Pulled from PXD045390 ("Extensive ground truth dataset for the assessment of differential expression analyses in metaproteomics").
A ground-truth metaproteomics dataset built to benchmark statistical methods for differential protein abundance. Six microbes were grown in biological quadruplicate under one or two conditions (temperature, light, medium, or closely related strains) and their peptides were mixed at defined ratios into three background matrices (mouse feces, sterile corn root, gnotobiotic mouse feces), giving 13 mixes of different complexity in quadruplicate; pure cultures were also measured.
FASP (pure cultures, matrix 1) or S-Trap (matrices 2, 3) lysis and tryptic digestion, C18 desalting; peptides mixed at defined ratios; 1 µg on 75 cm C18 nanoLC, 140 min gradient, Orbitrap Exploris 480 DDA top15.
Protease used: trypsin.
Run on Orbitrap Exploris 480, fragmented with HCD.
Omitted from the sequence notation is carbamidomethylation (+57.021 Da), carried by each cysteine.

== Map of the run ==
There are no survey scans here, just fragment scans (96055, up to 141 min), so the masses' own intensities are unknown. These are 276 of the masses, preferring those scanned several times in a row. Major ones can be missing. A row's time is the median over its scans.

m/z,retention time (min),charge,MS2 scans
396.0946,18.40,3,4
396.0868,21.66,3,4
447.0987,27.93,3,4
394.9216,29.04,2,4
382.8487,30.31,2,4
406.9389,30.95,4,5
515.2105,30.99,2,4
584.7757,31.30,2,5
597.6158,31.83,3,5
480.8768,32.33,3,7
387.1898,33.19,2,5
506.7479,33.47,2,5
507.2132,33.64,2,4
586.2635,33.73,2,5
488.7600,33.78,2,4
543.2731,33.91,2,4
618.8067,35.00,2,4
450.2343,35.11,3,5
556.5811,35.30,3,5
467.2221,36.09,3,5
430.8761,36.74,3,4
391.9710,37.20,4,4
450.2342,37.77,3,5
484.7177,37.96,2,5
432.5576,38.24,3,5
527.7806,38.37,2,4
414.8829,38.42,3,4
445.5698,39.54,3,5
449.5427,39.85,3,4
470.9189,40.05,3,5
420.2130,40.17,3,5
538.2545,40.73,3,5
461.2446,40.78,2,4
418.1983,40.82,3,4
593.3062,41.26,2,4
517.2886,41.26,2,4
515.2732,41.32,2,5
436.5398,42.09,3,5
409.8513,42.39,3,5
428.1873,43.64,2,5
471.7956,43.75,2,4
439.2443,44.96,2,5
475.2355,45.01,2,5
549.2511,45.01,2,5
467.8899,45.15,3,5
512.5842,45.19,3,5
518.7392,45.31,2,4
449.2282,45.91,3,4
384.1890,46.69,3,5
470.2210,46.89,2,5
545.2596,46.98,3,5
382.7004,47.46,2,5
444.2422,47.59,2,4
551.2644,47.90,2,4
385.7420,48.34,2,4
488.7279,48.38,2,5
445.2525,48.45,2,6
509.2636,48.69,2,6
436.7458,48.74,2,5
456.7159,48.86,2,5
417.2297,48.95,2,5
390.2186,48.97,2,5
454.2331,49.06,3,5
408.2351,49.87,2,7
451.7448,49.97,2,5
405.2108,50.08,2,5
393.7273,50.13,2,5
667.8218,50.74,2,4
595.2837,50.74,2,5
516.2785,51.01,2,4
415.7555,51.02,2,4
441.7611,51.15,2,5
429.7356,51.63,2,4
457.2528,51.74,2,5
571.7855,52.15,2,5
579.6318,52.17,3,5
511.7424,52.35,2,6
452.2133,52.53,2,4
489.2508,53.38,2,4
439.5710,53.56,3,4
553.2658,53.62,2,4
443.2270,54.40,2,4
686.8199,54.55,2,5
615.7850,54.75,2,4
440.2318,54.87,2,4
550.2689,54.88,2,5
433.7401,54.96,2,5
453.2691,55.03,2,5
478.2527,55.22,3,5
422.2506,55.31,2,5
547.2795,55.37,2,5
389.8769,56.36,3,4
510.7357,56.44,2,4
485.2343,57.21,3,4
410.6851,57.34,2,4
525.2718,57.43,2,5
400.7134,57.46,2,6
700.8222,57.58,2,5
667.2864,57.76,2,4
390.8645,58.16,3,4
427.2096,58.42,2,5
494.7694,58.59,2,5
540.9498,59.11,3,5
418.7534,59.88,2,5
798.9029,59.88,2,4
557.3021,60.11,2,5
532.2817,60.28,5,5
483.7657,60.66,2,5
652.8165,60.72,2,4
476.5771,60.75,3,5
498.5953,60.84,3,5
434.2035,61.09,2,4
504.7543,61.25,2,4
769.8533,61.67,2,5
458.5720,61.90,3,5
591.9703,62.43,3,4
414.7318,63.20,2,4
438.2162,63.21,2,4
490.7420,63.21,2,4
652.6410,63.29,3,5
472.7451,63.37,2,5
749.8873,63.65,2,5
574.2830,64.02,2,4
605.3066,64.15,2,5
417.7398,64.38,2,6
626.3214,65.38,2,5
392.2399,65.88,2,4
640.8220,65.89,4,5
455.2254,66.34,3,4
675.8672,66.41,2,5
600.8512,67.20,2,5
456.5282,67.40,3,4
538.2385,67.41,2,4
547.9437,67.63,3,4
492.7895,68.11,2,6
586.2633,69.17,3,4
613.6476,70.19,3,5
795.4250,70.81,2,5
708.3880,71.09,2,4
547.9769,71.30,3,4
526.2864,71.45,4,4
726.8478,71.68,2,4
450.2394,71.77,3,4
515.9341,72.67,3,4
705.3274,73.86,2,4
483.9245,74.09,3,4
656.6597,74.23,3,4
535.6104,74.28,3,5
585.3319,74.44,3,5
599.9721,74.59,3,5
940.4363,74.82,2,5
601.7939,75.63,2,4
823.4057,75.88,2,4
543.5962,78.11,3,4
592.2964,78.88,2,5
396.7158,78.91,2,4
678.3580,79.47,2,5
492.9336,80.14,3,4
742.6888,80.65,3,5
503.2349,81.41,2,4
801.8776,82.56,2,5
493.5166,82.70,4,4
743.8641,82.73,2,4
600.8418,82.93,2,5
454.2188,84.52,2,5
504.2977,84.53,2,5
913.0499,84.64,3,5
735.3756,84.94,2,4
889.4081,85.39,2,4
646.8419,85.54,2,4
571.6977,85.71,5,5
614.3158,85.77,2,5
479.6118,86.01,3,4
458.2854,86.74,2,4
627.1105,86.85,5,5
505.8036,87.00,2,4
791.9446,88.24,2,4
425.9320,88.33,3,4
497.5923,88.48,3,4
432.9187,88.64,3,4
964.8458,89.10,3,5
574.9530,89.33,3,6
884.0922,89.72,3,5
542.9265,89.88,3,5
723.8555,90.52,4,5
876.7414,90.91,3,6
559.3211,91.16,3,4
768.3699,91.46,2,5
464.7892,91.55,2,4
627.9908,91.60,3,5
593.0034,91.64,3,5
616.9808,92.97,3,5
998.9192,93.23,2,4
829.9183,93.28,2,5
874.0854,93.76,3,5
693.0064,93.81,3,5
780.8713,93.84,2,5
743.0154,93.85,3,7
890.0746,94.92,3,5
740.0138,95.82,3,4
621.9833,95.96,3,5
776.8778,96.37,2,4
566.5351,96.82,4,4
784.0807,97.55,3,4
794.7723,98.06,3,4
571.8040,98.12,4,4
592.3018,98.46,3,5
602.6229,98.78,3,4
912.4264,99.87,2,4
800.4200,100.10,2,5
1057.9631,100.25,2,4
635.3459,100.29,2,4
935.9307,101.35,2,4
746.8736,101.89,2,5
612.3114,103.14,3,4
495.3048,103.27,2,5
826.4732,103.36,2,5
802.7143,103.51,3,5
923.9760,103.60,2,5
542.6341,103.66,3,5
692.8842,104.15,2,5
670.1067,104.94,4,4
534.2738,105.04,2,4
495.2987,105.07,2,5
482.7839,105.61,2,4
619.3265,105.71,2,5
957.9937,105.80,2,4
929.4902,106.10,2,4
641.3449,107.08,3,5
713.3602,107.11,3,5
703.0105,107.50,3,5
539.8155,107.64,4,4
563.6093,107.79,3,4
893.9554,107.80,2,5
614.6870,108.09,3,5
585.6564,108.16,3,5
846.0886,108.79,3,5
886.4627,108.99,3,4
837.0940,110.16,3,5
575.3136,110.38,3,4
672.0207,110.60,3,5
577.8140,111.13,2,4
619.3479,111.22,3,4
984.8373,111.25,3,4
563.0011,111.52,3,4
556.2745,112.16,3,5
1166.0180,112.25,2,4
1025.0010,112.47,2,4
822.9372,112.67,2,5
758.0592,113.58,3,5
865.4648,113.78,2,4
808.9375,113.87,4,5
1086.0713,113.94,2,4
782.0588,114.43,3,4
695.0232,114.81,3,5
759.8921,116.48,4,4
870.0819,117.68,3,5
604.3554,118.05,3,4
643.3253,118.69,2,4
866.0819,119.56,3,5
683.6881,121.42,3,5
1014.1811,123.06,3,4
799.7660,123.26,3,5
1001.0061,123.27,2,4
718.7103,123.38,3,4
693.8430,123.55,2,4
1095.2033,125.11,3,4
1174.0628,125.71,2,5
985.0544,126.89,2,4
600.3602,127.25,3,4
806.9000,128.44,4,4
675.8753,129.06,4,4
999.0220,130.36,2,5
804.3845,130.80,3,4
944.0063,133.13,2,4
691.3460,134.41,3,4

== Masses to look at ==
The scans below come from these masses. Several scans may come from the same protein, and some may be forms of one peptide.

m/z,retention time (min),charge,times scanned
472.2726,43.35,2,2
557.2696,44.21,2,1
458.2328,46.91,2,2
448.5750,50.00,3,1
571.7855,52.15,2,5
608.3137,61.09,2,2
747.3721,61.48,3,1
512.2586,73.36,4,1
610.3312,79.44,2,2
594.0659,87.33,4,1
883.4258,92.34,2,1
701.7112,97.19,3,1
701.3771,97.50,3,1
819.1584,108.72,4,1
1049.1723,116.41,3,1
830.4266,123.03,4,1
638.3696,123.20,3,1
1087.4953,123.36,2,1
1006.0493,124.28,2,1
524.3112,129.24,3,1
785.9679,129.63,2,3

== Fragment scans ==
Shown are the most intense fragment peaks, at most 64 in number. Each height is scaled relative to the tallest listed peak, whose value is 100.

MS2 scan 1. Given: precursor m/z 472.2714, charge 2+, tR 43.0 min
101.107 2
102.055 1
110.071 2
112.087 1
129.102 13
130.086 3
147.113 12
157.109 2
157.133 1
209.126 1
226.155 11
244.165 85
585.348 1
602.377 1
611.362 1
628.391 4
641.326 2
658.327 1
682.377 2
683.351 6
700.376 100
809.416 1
Peak annotations: 147.113 y1 | 244.165 y2 | 585.348 b5 | 700.376 b6 | 129.102 y1-H2O | 130.086 y1-NH3 | 226.155 y2-H2O | 682.377 b6-H2O | 683.351 b6-NH3 | 641.326 PIFADP internal | 101.107 imm. K | 112.087 imm. R-NH3
Plausible peptides:
1) RPIFADPK [90%]

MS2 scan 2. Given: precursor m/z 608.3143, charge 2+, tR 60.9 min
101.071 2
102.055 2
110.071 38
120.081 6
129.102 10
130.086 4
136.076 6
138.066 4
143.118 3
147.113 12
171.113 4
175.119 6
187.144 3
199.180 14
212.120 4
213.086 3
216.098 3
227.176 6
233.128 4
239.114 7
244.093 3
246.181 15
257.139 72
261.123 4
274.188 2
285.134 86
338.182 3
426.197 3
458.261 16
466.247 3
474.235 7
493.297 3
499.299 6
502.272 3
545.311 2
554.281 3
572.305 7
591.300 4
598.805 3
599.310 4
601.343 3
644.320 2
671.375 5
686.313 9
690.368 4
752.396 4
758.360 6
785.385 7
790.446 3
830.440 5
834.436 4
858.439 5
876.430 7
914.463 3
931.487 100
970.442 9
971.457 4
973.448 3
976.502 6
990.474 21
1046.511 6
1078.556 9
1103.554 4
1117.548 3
Peak annotations: 147.113 y1 | 246.181 y2 | 458.261 y4 | 572.305 y5 | 671.375 y6 | 834.436 y7 | 931.487 y8 | 466.247 y8++ | 1078.556 y9 | 285.134 b2 | 644.320 b5 | 758.360 b6 | 970.442 b8 | 129.102 y1-H2O | 130.086 y1-NH3 | 914.463 y8-NH3 | 257.139 a2 | 599.310 precursor-H2O++ | 213.086 PD internal | 233.128 PY-CO internal | 261.123 PY internal | 426.197 VNPD internal | 474.235 PYVN internal | 686.313 PYVNPD internal | 110.071 imm. H | 120.081 imm. F | 136.076 imm. Y
Plausible peptides:
1) HFPYVNPDVK [99%]
Probably co-isolated: ILNGEVTDEVK (2+, m/z 608.83): 227.176 b2 | 591.300 y5 | 690.368 y6 | 876.430 y8 | 990.474 y9 | 1103.554 y10

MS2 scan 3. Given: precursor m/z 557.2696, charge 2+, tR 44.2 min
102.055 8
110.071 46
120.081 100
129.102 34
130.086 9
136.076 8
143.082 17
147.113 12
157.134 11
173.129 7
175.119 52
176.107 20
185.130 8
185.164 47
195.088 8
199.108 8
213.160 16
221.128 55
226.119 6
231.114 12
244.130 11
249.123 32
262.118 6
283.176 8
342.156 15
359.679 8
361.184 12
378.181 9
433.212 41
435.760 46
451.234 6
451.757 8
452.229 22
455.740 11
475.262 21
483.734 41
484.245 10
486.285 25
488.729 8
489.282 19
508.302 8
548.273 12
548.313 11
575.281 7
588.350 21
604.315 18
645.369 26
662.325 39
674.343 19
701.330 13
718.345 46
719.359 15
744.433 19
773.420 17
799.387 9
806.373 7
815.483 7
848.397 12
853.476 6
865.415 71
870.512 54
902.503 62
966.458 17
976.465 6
Peak annotations: 175.119 y1 | 361.184 y3 | 489.282 y4 | 604.315 y5 | 718.345 y6 | 359.679 y6++ | 865.415 y7 | 433.212 y7++ | 966.458 y8 | 483.734 y8++ | 249.123 b2 | 701.330 y6-NH3 | 848.397 y7-NH3 | 231.114 b2-H2O | 378.181 b3-H2O | 806.373 b7-H2O | 221.128 a2 | 548.273 precursor-H2O++ | 244.130 DK internal | 262.118 FN internal | 120.081 imm. F
Plausible peptides:
1) FTFNDKADR [99%]

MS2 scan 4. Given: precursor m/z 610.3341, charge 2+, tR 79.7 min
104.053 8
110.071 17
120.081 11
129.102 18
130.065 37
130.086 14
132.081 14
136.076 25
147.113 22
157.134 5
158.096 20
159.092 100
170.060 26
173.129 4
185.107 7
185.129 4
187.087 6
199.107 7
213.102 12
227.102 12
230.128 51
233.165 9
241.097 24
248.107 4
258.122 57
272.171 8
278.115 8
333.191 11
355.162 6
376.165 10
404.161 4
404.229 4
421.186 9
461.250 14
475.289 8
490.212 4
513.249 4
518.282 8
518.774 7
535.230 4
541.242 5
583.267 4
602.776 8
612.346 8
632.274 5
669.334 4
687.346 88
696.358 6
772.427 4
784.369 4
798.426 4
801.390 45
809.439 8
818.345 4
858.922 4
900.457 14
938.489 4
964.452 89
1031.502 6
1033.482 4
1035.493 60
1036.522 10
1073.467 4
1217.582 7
Peak annotations: 147.113 y1 | 583.267 y5 | 696.358 y6 | 938.489 y8 | 518.282 y9++ | 185.129 b2 | 809.439 b8 | 129.102 y1-H2O | 130.086 y1-NH3 | 157.134 a2 | 136.076 imm. Y
Plausible peptides:
1) IAPEILDGTYK [90%]
Probably co-isolated: WAYNPEGAWK (2+, m/z 611.29): 258.122 b2 | 333.191 y2 | 404.229 y3 | 421.186 b3 | 461.250 y4 | 535.230 b4 | 687.346 y6 | 801.390 y7 | 818.345 b7 | 964.452 y8 | 1035.493 y9

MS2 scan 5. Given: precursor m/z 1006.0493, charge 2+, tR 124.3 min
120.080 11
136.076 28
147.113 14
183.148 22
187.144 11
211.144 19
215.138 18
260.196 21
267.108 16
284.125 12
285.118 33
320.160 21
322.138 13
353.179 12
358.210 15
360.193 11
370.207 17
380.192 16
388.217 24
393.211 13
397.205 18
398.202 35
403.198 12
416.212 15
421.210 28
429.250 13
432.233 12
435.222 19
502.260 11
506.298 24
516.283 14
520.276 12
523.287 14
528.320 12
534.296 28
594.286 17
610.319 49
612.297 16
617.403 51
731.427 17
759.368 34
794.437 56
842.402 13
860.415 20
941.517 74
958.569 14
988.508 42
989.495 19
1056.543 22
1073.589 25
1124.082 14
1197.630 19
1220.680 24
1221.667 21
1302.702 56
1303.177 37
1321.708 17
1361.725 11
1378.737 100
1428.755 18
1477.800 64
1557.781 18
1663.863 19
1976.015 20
Peak annotations: 147.113 y1 | 260.196 y2 | 617.403 y5 | 958.569 y8 | 1073.589 y9 | 1220.680 y10 | 1321.708 y11 | 1378.737 y12 | 1477.800 y13 | 215.138 b2 | 435.222 b4 | 534.296 b5 | 1361.725 y12-NH3 | 360.193 b3-H2O | 516.283 b5-H2O | 187.144 a2 | 506.298 a5 | 320.160 YGV internal | 322.138 TYG internal | 358.210 PFI internal | 421.210 TYGV internal | 120.080 imm. F | 136.076 imm. Y
Plausible peptides:
1) ITYGVVGTFDNLNPFILK [99%]

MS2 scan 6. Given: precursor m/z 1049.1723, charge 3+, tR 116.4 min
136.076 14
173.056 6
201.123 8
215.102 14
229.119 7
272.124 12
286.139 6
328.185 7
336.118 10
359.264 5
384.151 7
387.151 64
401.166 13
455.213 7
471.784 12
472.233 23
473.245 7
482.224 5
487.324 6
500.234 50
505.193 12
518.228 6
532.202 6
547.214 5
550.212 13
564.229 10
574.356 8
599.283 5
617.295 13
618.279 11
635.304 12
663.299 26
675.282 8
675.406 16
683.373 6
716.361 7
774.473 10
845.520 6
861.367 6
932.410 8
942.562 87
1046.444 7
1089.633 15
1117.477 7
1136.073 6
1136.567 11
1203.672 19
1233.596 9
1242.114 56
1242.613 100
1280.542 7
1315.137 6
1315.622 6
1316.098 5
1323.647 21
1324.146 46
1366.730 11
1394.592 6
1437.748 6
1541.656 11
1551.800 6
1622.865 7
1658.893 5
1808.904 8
Peak annotations: 359.264 y3 | 487.324 y5 | 574.356 y6 | 675.406 y7 | 774.473 y8 | 845.520 y9 | 942.562 y10 | 471.784 y10++ | 1089.633 y11 | 1203.672 y12 | 1366.730 y13 | 1437.748 y14 | 1551.800 y15 | 1622.865 y16 | 1808.904 y17 | 1136.073 y22++ | 1242.114 y24++ | 1323.647 y25++ | 173.056 b2 | 272.124 b3 | 387.151 b4 | 500.234 b5 | 663.299 b6 | 932.410 b9 | 1046.444 b10 | 1233.596 y24-NH3++ | 1315.137 y25-NH3++ | 482.224 b5-H2O | 635.304 a6 | 201.123 VT internal | 215.102 DV internal | 229.119 DI internal | 328.185 VDI internal | 384.151 PDGN internal | 136.076 imm. Y | 1136.567 y22++ iso1 | 1242.613 y24++ iso1 | 1324.146 y25++ iso1
Plausible peptides:
1) GDVDIYPDGNPGHWANAYNFPAVTSGAVLK [50%]
2) GDVDIYPDGNPGHWANAYNFPAVTSGAVIK [50%]
The I/L forms fit the peaks equally well.

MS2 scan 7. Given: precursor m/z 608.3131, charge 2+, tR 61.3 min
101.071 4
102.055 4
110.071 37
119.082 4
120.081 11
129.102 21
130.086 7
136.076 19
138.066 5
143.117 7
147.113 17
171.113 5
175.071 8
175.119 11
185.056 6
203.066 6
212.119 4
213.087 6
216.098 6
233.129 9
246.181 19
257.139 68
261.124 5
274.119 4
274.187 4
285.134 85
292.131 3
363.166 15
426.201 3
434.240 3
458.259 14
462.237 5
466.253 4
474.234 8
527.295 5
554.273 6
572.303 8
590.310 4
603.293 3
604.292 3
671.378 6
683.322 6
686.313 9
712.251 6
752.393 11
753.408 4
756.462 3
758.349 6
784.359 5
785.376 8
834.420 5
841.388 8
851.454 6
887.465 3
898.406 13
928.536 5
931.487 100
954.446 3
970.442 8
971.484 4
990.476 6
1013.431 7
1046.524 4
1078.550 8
The same precursor as scan 2 and at about the same time. Recurring here: that scan's y1, y2, y4, y5, y6, y8, y8++ and y9.
Peak annotations: 147.113 y1 | 246.181 y2 | 458.259 y4 | 572.303 y5 | 671.378 y6 | 931.487 y8 | 466.253 y8++ | 1078.550 y9 | 285.134 b2 | 758.349 b6 | 970.442 b8 | 129.102 y1-H2O | 130.086 y1-NH3 | 257.139 a2 | 213.087 PD internal | 233.129 PY-CO internal | 261.124 PY internal | 426.201 VNPD internal | 474.234 PYVN internal | 686.313 PYVNPD internal | 110.071 imm. H | 120.081 imm. F | 136.076 imm. Y
Plausible peptides:
1) HFPYVNPDVK [99%]

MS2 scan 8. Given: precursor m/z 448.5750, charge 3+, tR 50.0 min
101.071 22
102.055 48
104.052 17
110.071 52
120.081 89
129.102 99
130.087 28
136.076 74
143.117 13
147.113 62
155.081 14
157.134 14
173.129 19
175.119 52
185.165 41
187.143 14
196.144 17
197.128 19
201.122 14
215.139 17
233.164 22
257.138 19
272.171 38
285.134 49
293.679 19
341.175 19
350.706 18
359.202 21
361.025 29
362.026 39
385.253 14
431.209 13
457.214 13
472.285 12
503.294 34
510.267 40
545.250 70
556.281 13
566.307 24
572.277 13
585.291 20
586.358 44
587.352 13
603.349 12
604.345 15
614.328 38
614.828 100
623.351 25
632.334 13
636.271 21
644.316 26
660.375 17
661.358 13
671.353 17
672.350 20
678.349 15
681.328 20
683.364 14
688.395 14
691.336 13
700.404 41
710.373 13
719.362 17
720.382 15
Against scan 2, this peptide measures about 128.09 Da heavier. The peaks in common include that scan's b2, b5 and y1. Shifted by that mass: that scan's y4 to 586.358 (y5 here), y5 to 700.404 (y6 here).
Peak annotations: 147.113 y1 | 586.358 y5 | 293.679 y5++ | 700.404 y6 | 350.706 y6++ | 285.134 b2 | 545.250 b4 | 644.316 b5 | 129.102 y1-H2O | 130.087 y1-NH3 | 472.285 y4-NH3 | 683.364 y6-NH3 | 257.138 a2 | 110.071 imm. H | 120.081 imm. F | 136.076 imm. Y
Plausible peptides:
1) HFPYVNPDVKK [99%]

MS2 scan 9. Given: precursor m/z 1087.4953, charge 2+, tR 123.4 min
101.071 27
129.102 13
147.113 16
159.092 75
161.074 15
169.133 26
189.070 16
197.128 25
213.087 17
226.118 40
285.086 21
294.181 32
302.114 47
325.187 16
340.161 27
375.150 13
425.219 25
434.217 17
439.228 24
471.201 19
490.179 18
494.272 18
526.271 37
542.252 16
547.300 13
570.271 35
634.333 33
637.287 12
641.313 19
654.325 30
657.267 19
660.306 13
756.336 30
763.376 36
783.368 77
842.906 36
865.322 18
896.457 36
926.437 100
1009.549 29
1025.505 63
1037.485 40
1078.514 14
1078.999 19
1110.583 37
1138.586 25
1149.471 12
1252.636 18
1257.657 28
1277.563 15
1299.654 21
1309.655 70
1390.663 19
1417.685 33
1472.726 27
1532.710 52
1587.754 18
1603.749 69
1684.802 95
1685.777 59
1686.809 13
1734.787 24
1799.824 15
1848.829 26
Peak annotations: 434.217 y3 | 547.300 y4 | 634.333 y5 | 763.376 y6 | 926.437 y7 | 1025.505 y8 | 1138.586 y9 | 1252.636 y10 | 1309.655 y11 | 1472.726 y12 | 1587.754 y13 | 1684.802 y14 | 842.906 y14++ | 1799.824 y15 | 189.070 b2 | 375.150 b3 | 490.179 b4 | 865.322 b7 | 1149.471 b10 | 161.074 a2 | 101.071 imm. Q | 159.092 imm. W
Plausible peptides:
1) GMWDPDYGNLVYESLMQR [90%]
Probably co-isolated: VPQNMADCFTLIEQTMFK (2+, m/z 1087.01): 147.113 y1 | 197.128 b2 | 294.181 y2 | 325.187 b3 | 425.219 y3 | 439.228 b4 | 526.271 y4 | 570.271 b5 | 654.325 y5 | 756.336 b7 | 783.368 y6 | 896.457 y7 | 1110.583 y9 | 1257.657 y10 | 1277.563 b11 | 1417.685 y11 | 1532.710 y12 | 1603.749 y13 | 1734.787 y14 | 1848.829 y15

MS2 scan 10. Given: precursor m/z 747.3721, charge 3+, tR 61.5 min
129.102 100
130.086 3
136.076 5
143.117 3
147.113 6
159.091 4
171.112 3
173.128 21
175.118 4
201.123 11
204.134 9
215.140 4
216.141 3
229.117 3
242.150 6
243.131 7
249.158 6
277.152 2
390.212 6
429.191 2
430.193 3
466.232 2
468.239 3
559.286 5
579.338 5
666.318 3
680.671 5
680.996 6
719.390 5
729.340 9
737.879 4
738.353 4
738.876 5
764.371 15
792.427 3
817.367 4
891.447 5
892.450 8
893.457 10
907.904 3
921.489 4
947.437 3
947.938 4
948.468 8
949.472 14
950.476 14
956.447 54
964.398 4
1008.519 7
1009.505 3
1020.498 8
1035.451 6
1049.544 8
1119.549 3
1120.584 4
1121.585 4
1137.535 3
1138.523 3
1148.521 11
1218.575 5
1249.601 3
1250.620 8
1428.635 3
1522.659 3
Peak annotations: 147.113 y1 | 204.134 y2 | 390.212 y3 | 764.371 y6 | 956.447 y16++ | 1020.498 y17++ | 201.123 b2 | 242.150 b5++ | 738.876 b13++ | 129.102 y1-H2O | 130.086 y1-NH3 | 947.437 y16-H2O++ | 947.938 y16-NH3++ | 173.128 a2 | 136.076 imm. Y | 159.091 imm. W
Plausible peptides:
1) TVKPGESITYERDPNYWGK [99%]

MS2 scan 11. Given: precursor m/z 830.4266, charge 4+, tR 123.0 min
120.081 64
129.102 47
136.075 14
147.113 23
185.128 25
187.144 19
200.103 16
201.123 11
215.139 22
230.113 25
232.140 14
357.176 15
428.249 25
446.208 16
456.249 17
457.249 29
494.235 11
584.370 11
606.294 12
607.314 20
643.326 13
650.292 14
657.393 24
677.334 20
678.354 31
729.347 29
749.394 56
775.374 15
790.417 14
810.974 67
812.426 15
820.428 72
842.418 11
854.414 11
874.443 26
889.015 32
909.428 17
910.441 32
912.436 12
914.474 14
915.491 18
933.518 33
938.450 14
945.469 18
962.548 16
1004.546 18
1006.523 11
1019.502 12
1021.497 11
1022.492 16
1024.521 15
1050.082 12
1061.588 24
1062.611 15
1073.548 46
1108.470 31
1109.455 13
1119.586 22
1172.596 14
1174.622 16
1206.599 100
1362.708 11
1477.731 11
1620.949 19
Peak annotations: 147.113 y1 | 657.393 y6 | 810.974 y16++ | 889.015 y18++ | 962.548 y19++ | 230.113 b2 | 650.292 b5 | 1108.470 b9 | 129.102 y1-H2O | 446.208 b4-H2O | 120.081 imm. F
Plausible peptides:
1) TQSFWQNSELSSFGVPANAAELALLGPIKDK [90%]

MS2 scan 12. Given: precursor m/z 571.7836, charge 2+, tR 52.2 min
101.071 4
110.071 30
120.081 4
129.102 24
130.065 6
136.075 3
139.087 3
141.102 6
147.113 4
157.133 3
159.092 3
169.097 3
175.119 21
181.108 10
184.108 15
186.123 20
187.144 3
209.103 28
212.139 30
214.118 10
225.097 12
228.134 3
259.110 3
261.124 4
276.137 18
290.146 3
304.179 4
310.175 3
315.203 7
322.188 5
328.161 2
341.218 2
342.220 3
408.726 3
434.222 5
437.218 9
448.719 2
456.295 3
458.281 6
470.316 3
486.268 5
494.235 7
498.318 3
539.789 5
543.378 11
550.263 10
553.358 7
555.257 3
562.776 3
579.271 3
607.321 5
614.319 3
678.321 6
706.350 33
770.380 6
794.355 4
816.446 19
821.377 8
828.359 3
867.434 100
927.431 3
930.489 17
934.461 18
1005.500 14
Peak annotations: 175.119 y1 | 290.146 y2 | 821.377 y7 | 934.461 y8 | 1005.500 y9 | 209.103 b2 | 322.188 b3 | 437.218 b4 | 706.350 b7 | 304.179 b3-H2O | 181.108 a2 | 562.776 precursor-H2O++ | 110.071 imm. H | 120.081 imm. F
Plausible peptides:
1) HAIDPATFDR [99%]
Probably co-isolated: SHPAWTGGNQQLM(ox)DR (3+, m/z 571.93): 225.097 b2 | 550.263 y4 | 579.271 b5 | 678.321 y5 | 794.355 b8

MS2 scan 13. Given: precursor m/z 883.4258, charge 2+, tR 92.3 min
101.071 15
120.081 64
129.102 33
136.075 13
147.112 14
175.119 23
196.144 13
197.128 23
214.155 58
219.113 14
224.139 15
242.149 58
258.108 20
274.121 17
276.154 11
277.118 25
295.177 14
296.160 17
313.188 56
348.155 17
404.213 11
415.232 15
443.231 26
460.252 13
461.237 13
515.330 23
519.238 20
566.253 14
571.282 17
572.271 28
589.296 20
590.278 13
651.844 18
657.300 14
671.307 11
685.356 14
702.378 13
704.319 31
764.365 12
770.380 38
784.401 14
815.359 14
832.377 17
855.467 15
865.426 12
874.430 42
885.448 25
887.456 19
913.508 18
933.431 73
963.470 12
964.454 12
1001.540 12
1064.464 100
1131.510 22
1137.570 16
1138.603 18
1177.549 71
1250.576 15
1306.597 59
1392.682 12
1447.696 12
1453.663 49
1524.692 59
Peak annotations: 147.112 y1 | 276.154 y2 | 404.213 y3 | 519.238 y4 | 590.278 y5 | 704.319 y6 | 832.377 y7 | 933.431 y8 | 1064.464 y9 | 1177.549 y10 | 1306.597 y11 | 1453.663 y12 | 1524.692 y13 | 242.149 b2 | 313.188 b3 | 460.252 b4 | 589.296 b5 | 702.378 b6 | 129.102 y1-H2O | 815.359 y7-NH3 | 224.139 b2-H2O | 295.177 b3-H2O | 296.160 b3-NH3 | 443.231 b4-NH3 | 571.282 b5-H2O | 572.271 b5-NH3 | 685.356 b6-NH3 | 101.071 a1 | 214.155 a2 | 874.430 precursor-H2O++ | 219.113 AF internal | 258.108 QE internal | 277.118 FE internal | 348.155 AFE internal | 461.237 LAFE internal | 120.081 imm. F
Plausible peptides:
1) QLAFEIMTQNADQEK [99%]

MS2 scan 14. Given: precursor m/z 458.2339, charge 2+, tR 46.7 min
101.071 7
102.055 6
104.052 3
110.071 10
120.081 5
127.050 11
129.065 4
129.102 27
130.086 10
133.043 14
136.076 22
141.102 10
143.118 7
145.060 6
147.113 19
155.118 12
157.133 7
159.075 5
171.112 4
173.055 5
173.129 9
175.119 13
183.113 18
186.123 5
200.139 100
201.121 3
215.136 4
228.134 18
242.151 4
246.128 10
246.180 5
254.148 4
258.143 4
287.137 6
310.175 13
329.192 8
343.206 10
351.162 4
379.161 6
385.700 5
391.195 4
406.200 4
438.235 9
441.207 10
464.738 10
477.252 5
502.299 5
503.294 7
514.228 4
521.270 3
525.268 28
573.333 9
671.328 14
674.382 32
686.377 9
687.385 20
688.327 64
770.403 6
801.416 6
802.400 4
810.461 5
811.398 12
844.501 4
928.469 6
Peak annotations: 147.113 y1 | 310.175 y2 | 438.235 y4 | 525.268 y5 | 688.327 y6 | 801.416 y7 | 228.134 b2 | 391.195 b3 | 129.102 y1-H2O | 130.086 y1-NH3 | 200.139 a2 | 127.050 SG-H2O internal | 145.060 SG internal | 379.161 YSGA internal | 136.076 imm. Y
Plausible peptides:
1) NLYSGAYK [99%]
Probably co-isolated: AGITANLQK (2+, m/z 458.27): 129.065 b2 | 242.151 b3 | 502.299 y4 | 573.333 y5 | 674.382 y6

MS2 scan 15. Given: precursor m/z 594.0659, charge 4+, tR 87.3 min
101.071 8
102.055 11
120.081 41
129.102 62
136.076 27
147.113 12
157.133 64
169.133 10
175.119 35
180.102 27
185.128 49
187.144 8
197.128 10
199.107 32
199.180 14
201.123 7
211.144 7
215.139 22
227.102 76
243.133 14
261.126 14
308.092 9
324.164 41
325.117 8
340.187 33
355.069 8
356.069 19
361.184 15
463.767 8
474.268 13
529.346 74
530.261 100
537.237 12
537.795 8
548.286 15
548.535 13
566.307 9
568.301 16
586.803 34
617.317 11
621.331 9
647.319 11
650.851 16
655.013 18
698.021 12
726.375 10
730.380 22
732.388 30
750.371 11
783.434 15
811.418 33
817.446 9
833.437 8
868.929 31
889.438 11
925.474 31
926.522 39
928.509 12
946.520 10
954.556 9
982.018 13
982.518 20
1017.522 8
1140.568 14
Peak annotations: 175.119 y1 | 647.319 y6 | 324.164 y6++ | 530.261 y10++ | 586.803 y11++ | 650.851 y12++ | 732.388 y13++ | 811.418 y15++ | 868.929 y16++ | 925.474 y17++ | 617.317 y17+++ | 982.018 y18++ | 655.013 y18+++ | 698.021 y19+++ | 730.380 y20+++ | 185.128 b2 | 243.133 y4-H2O++ | 157.133 a2 | 169.133 PV-CO internal | 197.128 PV internal | 199.107 PE-CO internal | 201.123 VT internal | 211.144 LP internal | 227.102 PE internal | 340.187 PEI internal | 568.301 PEILD internal | 102.055 imm. E | 136.076 imm. Y | 982.518 y18++ iso1
Plausible peptides:
1) IAPEILDGTYKLPVTDGSGRDR [99%]

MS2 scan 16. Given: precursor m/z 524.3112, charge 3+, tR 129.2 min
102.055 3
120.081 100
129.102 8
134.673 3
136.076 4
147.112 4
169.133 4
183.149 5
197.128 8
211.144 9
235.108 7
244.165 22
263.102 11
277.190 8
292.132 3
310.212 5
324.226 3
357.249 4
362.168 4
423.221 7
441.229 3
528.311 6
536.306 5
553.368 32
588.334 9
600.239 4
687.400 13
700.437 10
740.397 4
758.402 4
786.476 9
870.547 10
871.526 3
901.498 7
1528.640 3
Peak annotations: 147.112 y1 | 244.165 y2 | 357.249 y3 | 553.368 y5 | 277.190 y5++ | 700.437 y6 | 870.547 y8 | 441.229 b4 | 758.402 b7 | 129.102 y1-H2O | 423.221 b4-H2O | 536.306 b5-H2O | 740.397 b7-H2O | 102.055 a1 | 169.133 PV-CO internal | 183.149 PL-CO internal | 197.128 PV internal | 211.144 PL internal | 310.212 PVL internal | 324.226 PLI internal | 120.081 imm. F
Plausible peptides:
1) ETPLIFGLFPVLPK [99%]

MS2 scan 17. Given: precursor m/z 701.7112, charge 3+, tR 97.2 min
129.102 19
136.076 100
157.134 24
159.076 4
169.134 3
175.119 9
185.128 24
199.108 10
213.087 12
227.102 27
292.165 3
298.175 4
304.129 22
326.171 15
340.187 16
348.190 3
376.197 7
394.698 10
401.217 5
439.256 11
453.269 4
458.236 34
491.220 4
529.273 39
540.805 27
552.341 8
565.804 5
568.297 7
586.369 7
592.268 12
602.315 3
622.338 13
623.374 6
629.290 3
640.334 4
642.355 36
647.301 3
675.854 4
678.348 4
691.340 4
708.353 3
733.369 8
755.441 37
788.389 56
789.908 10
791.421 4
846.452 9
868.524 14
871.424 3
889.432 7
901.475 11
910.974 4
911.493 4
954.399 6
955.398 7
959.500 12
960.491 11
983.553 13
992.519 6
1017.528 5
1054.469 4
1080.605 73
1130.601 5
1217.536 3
Peak annotations: 175.119 y1 | 376.197 y4 | 491.220 y5 | 592.268 y6 | 691.340 y7 | 788.389 y8 | 394.698 y8++ | 901.475 y9 | 675.854 y13++ | 733.369 y14++ | 789.908 y15++ | 846.452 y16++ | 910.974 y17++ | 959.500 y18++ | 185.128 b2 | 157.134 a2 | 298.175 PVT internal | 340.187 PEI internal | 453.269 PEIL internal | 568.297 PEILD internal | 136.076 imm. Y
Plausible peptides:
1) IAPEILDGTYKLPVTDGSGR with an M+1 precursor [99%]

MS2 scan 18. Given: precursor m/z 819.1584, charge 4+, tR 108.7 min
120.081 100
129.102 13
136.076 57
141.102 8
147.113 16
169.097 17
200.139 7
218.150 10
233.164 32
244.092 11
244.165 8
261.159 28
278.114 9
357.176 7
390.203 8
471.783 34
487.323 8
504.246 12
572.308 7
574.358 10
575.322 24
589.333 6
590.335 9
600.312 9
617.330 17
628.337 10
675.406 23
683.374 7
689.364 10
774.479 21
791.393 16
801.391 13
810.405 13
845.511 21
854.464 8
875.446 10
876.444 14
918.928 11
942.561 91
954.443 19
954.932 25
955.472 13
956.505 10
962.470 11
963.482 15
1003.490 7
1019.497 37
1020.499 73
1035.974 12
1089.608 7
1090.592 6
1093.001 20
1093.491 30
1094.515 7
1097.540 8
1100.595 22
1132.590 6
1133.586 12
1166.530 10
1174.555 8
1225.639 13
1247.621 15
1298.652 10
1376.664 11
Peak annotations: 147.113 y1 | 487.323 y5 | 244.165 y5++ | 574.358 y6 | 675.406 y7 | 774.479 y8 | 845.511 y9 | 942.561 y10 | 471.783 y10++ | 628.337 b6 | 791.393 b7 | 1003.490 b9 | 1174.555 b11 | 918.928 b17++ | 954.443 b18++ | 1035.974 b19++ | 1093.001 b20++ | 1166.530 b21++ | 129.102 y1-H2O | 169.097 b2-NH3 | 278.114 YN internal | 120.081 imm. F | 136.076 imm. Y
Plausible peptides:
1) KGDVDIYPDGNPGHWANAYNFPAVTSGAVLK [50%]
2) KGDVDIYPDGNPGHWANAYNFPAVTSGAVIK [50%]
The I/L forms fit the peaks equally well.
Probably co-isolated: FLENLGSWNPM(ox)LAK (2+, m/z 818.41): 218.150 y2 | 261.159 b2 | 390.203 b3 | 504.246 b4 | 575.322 y5 | 617.330 b5 | 689.364 y6 | 875.446 y7 | 1019.497 y9 | 1132.590 y10

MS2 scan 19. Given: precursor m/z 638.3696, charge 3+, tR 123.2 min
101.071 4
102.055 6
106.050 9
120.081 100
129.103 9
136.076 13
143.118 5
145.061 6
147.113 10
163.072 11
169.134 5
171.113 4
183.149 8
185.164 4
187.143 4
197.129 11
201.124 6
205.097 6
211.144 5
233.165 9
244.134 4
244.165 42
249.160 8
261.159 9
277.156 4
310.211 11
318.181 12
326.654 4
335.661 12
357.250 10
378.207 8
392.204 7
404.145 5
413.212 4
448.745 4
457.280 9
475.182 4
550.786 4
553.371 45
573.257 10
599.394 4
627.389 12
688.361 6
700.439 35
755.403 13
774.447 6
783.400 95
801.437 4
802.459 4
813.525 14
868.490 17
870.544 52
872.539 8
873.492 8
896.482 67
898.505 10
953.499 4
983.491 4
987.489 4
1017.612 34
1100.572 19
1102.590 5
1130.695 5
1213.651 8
Relative to scan 16, the neutral mass is about 342.18 Da heavier. Shared peaks include that scan's y1, y2, y3, y5, y6 and y8. Moved by the same mass: that scan's b4 to 783.400 (b7 here), b7 to 1100.572 (b10 here).
Peak annotations: 147.113 y1 | 244.165 y2 | 357.250 y3 | 553.371 y5 | 700.439 y6 | 813.525 y7 | 870.544 y8 | 1017.612 y9 | 1130.695 y10 | 573.257 b5 | 335.661 b6++ | 783.400 b7 | 392.204 b7++ | 896.482 b8 | 448.745 b8++ | 1100.572 b10 | 550.786 b10++ | 1213.651 b11 | 129.103 y1-H2O | 326.654 b6-H2O++ | 755.403 a7 | 868.490 a8 | 143.118 GL-CO internal | 169.134 PV-CO internal | 171.113 GL internal | 183.149 PL-CO internal | 197.129 PV internal | 205.097 FG internal | 211.144 PL internal | 233.165 IF-CO internal | 261.159 IF internal | 310.211 PVL internal | 318.181 IFG internal | 457.280 LFPV internal | 102.055 imm. E | 120.081 imm. F
Plausible peptides:
1) ADRETPLIFGLFPVLPK [99%]

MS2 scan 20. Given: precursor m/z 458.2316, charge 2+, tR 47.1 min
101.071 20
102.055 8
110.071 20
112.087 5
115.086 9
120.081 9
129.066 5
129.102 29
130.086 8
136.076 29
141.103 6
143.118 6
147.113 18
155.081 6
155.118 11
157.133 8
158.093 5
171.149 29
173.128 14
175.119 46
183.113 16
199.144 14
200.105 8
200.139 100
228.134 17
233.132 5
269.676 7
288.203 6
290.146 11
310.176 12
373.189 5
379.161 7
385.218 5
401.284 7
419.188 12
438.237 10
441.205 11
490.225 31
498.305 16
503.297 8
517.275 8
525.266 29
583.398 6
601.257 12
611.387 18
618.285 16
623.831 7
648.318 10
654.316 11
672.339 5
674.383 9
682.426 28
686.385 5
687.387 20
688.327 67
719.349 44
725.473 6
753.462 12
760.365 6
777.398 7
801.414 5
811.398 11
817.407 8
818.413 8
The same precursor as scan 14 and at about the same time. Recurring here: that scan's b2, y1, y2, y4, y5, y6 and y7.
Peak annotations: 147.113 y1 | 310.176 y2 | 438.237 y4 | 525.266 y5 | 688.327 y6 | 801.414 y7 | 228.134 b2 | 129.102 y1-H2O | 130.086 y1-NH3 | 373.189 b3-H2O | 200.139 a2 | 379.161 YSGA internal | 136.076 imm. Y
Plausible peptides:
1) NLYSGAYK [99%]
Probably co-isolated: VREILAAQAEDR (3+, m/z 457.58): 175.119 y1 | 290.146 y2 | 385.218 b3 | 419.188 y3 | 490.225 y4 | 498.305 b4 | 611.387 b5 | 618.285 y5 | 682.426 b6 | 753.462 b7

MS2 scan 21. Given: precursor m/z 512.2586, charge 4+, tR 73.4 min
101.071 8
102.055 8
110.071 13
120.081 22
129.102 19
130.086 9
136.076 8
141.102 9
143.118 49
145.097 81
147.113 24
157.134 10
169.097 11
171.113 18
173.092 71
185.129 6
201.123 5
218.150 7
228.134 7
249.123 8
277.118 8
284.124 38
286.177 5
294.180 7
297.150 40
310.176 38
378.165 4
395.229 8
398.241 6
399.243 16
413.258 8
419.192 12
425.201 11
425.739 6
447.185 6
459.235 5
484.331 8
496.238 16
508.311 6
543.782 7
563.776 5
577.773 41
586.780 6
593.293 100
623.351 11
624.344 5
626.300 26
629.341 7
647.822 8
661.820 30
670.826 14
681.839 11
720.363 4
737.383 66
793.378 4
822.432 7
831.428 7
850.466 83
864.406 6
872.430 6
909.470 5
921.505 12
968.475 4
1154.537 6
Peak annotations: 147.113 y1 | 310.176 y2 | 425.201 y3 | 496.238 y4 | 593.293 y5 | 297.150 y5++ | 586.780 b11++ | 670.826 b13++ | 129.102 y1-H2O | 130.086 y1-NH3 | 459.235 b4-H2O | 629.341 b6-H2O | 968.475 b9-H2O | 1154.537 b11-H2O | 577.773 b11-H2O++ | 626.300 b12-H2O++ | 661.820 b13-H2O++ | 102.055 a1 | 284.124 GEP internal | 447.185 PADY internal | 110.071 imm. H | 136.076 imm. Y
Plausible peptides:
1) EPLHGIAMHGEPALPADYK [90%]

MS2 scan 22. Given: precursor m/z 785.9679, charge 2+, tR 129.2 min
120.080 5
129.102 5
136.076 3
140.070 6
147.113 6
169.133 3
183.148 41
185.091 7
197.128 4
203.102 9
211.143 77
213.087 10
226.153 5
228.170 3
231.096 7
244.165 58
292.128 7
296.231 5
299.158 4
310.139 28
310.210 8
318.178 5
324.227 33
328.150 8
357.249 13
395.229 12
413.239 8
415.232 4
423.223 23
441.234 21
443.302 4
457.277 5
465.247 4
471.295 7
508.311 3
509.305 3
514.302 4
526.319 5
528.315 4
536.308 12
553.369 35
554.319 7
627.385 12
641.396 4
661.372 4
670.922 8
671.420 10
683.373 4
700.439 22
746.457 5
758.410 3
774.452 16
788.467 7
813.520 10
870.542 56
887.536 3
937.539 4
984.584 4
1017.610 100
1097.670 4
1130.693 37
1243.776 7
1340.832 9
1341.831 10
The same neutral mass as scan 16, in a different charge state and at about the same time. Shared peaks include scan 16's b4, b7, y1, y2, y3, y5, y6 and y8.
Peak annotations: 147.113 y1 | 244.165 y2 | 357.249 y3 | 553.369 y5 | 700.439 y6 | 813.520 y7 | 870.542 y8 | 1017.610 y9 | 509.305 y9++ | 1130.693 y10 | 1243.776 y11 | 1340.832 y12 | 670.922 y12++ | 231.096 b2 | 328.150 b3 | 441.234 b4 | 554.319 b5 | 758.410 b7 | 129.102 y1-H2O | 226.153 y2-H2O | 213.087 b2-H2O | 310.139 b3-H2O | 423.223 b4-H2O | 536.308 b5-H2O | 683.373 b6-H2O | 203.102 a2 | 413.239 a4 | 526.319 a5 | 169.133 PV-CO internal | 183.148 PL-CO internal | 197.128 PV internal | 211.143 PL internal | 310.210 PVL internal | 318.178 IFG internal | 324.227 PLI internal | 415.232 GLFP internal | 457.277 LFPV internal | 465.247 FGLF internal | 471.295 PLIF internal | 528.315 PLIFG internal | 641.396 PLIFGL internal | 120.080 imm. F | 671.420 y12++ iso1 | 1341.831 y12 iso1
Plausible peptides:
1) ETPLIFGLFPVLPK [99%]

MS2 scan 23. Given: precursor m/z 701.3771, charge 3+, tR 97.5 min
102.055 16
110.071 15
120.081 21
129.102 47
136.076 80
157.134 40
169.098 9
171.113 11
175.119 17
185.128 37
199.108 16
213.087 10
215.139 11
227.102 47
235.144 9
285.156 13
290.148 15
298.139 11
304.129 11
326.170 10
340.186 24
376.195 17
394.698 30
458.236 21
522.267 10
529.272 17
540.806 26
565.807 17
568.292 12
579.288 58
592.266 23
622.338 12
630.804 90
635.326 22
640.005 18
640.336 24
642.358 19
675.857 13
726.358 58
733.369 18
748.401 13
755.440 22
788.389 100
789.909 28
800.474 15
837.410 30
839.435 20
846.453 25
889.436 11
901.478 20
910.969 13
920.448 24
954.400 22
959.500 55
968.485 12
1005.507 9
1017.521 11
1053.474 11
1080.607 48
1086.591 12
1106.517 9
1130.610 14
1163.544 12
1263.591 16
Relative to scan 15, this peptide measures about 271.13 Da lighter. The peaks in common include scan 15's b2 and y1. Shifted by that mass, divided by the ion's charge: scan 15's y6 to 376.195 (y4 here), y10++ to 394.698 (y8++ here), y15++ to 675.857 (y13++ here), y16++ to 733.369 (y14++ here), y17++ to 789.909 (y15++ here).
Peak annotations: 175.119 y1 | 376.195 y4 | 592.266 y6 | 788.389 y8 | 394.698 y8++ | 901.478 y9 | 675.857 y13++ | 733.369 y14++ | 789.909 y15++ | 846.453 y16++ | 910.969 y17++ | 959.500 y18++ | 640.005 y18+++ | 185.128 b2 | 157.134 a2 | 298.139 APE internal | 340.186 PEI internal | 102.055 imm. E | 136.076 imm. Y | 640.336 y18+++ iso1
Plausible peptides:
1) IAPEILDGTYKLPVTDGSGR [98%]
Probably co-isolated: ASYPDILLAGPER (2+, m/z 701.37): 458.236 y4 | 529.272 y5 | 642.358 y6 | 755.440 y7 | 1080.607 y10

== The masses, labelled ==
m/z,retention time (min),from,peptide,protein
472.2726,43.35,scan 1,RPIFADPK,Conserved hypothetical exported protein (Q1MGP0)
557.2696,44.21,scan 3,FTFNDKADR,Conserved hypothetical exported protein (Q1MGP0)
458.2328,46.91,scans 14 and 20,NLYSGAYK,Conserved hypothetical exported protein (Q1MGP0)
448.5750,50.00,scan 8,HFPYVNPDVKK,Conserved hypothetical exported protein (Q1MGP0)
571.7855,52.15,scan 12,HAIDPATFDR,Conserved hypothetical exported protein (Q1MGP0)
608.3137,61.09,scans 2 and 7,HFPYVNPDVK,Conserved hypothetical exported protein (Q1MGP0)
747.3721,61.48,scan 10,TVKPGESITYERDPNYWGK,Conserved hypothetical exported protein (Q1MGP0)
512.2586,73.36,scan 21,EPLHGIAMHGEPALPADYK,Conserved hypothetical exported protein (Q1MGP0)
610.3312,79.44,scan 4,IAPEILDGTYK,Conserved hypothetical exported protein (Q1MGP0)
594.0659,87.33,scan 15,IAPEILDGTYKLPVTDGSGRDR,Conserved hypothetical exported protein (Q1MGP0)
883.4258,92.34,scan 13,QLAFEIMTQNADQEK,Conserved hypothetical exported protein (Q1MGP0)
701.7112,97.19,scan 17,IAPEILDGTYKLPVTDGSGR with an M+1 precursor,Conserved hypothetical exported protein (Q1MGP0)
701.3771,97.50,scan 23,IAPEILDGTYKLPVTDGSGR,Conserved hypothetical exported protein (Q1MGP0)
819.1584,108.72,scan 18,KGDVDIYPDGNPGHWANAYNFPAVTSGAVLK (I or L uncertain),Conserved hypothetical exported protein (Q1MGP0)
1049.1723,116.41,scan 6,GDVDIYPDGNPGHWANAYNFPAVTSGAVLK (I or L uncertain),Conserved hypothetical exported protein (Q1MGP0)
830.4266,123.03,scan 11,TQSFWQNSELSSFGVPANAAELALLGPIKDK,Conserved hypothetical exported protein (Q1MGP0)
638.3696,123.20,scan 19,ADRETPLIFGLFPVLPK,Conserved hypothetical exported protein (Q1MGP0)
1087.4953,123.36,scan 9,GMWDPDYGNLVYESLMQR,Conserved hypothetical exported protein (Q1MGP0)
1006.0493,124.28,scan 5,ITYGVVGTFDNLNPFILK,Conserved hypothetical exported protein (Q1MGP0)
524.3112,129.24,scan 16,ETPLIFGLFPVLPK,Conserved hypothetical exported protein (Q1MGP0)
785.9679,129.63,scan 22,ETPLIFGLFPVLPK,Conserved hypothetical exported protein (Q1MGP0)

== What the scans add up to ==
- Scans 1, 2, 3, 4, 5, 6, 7, 8, 9, 10, 11, 12, 13, 14, 15, 16, 17, 18, 19, 20, 21, 22 and 23: 19 peptides of Conserved hypothetical exported protein (RL2389, Q1MGP0, Rhizobium johnstonii). These scans cover residues 20-49, 53-70, 78-95, 176-208, 224-242, 273-303, 323-330, 347-354, 356-408 and 437-451 of its 600 residues.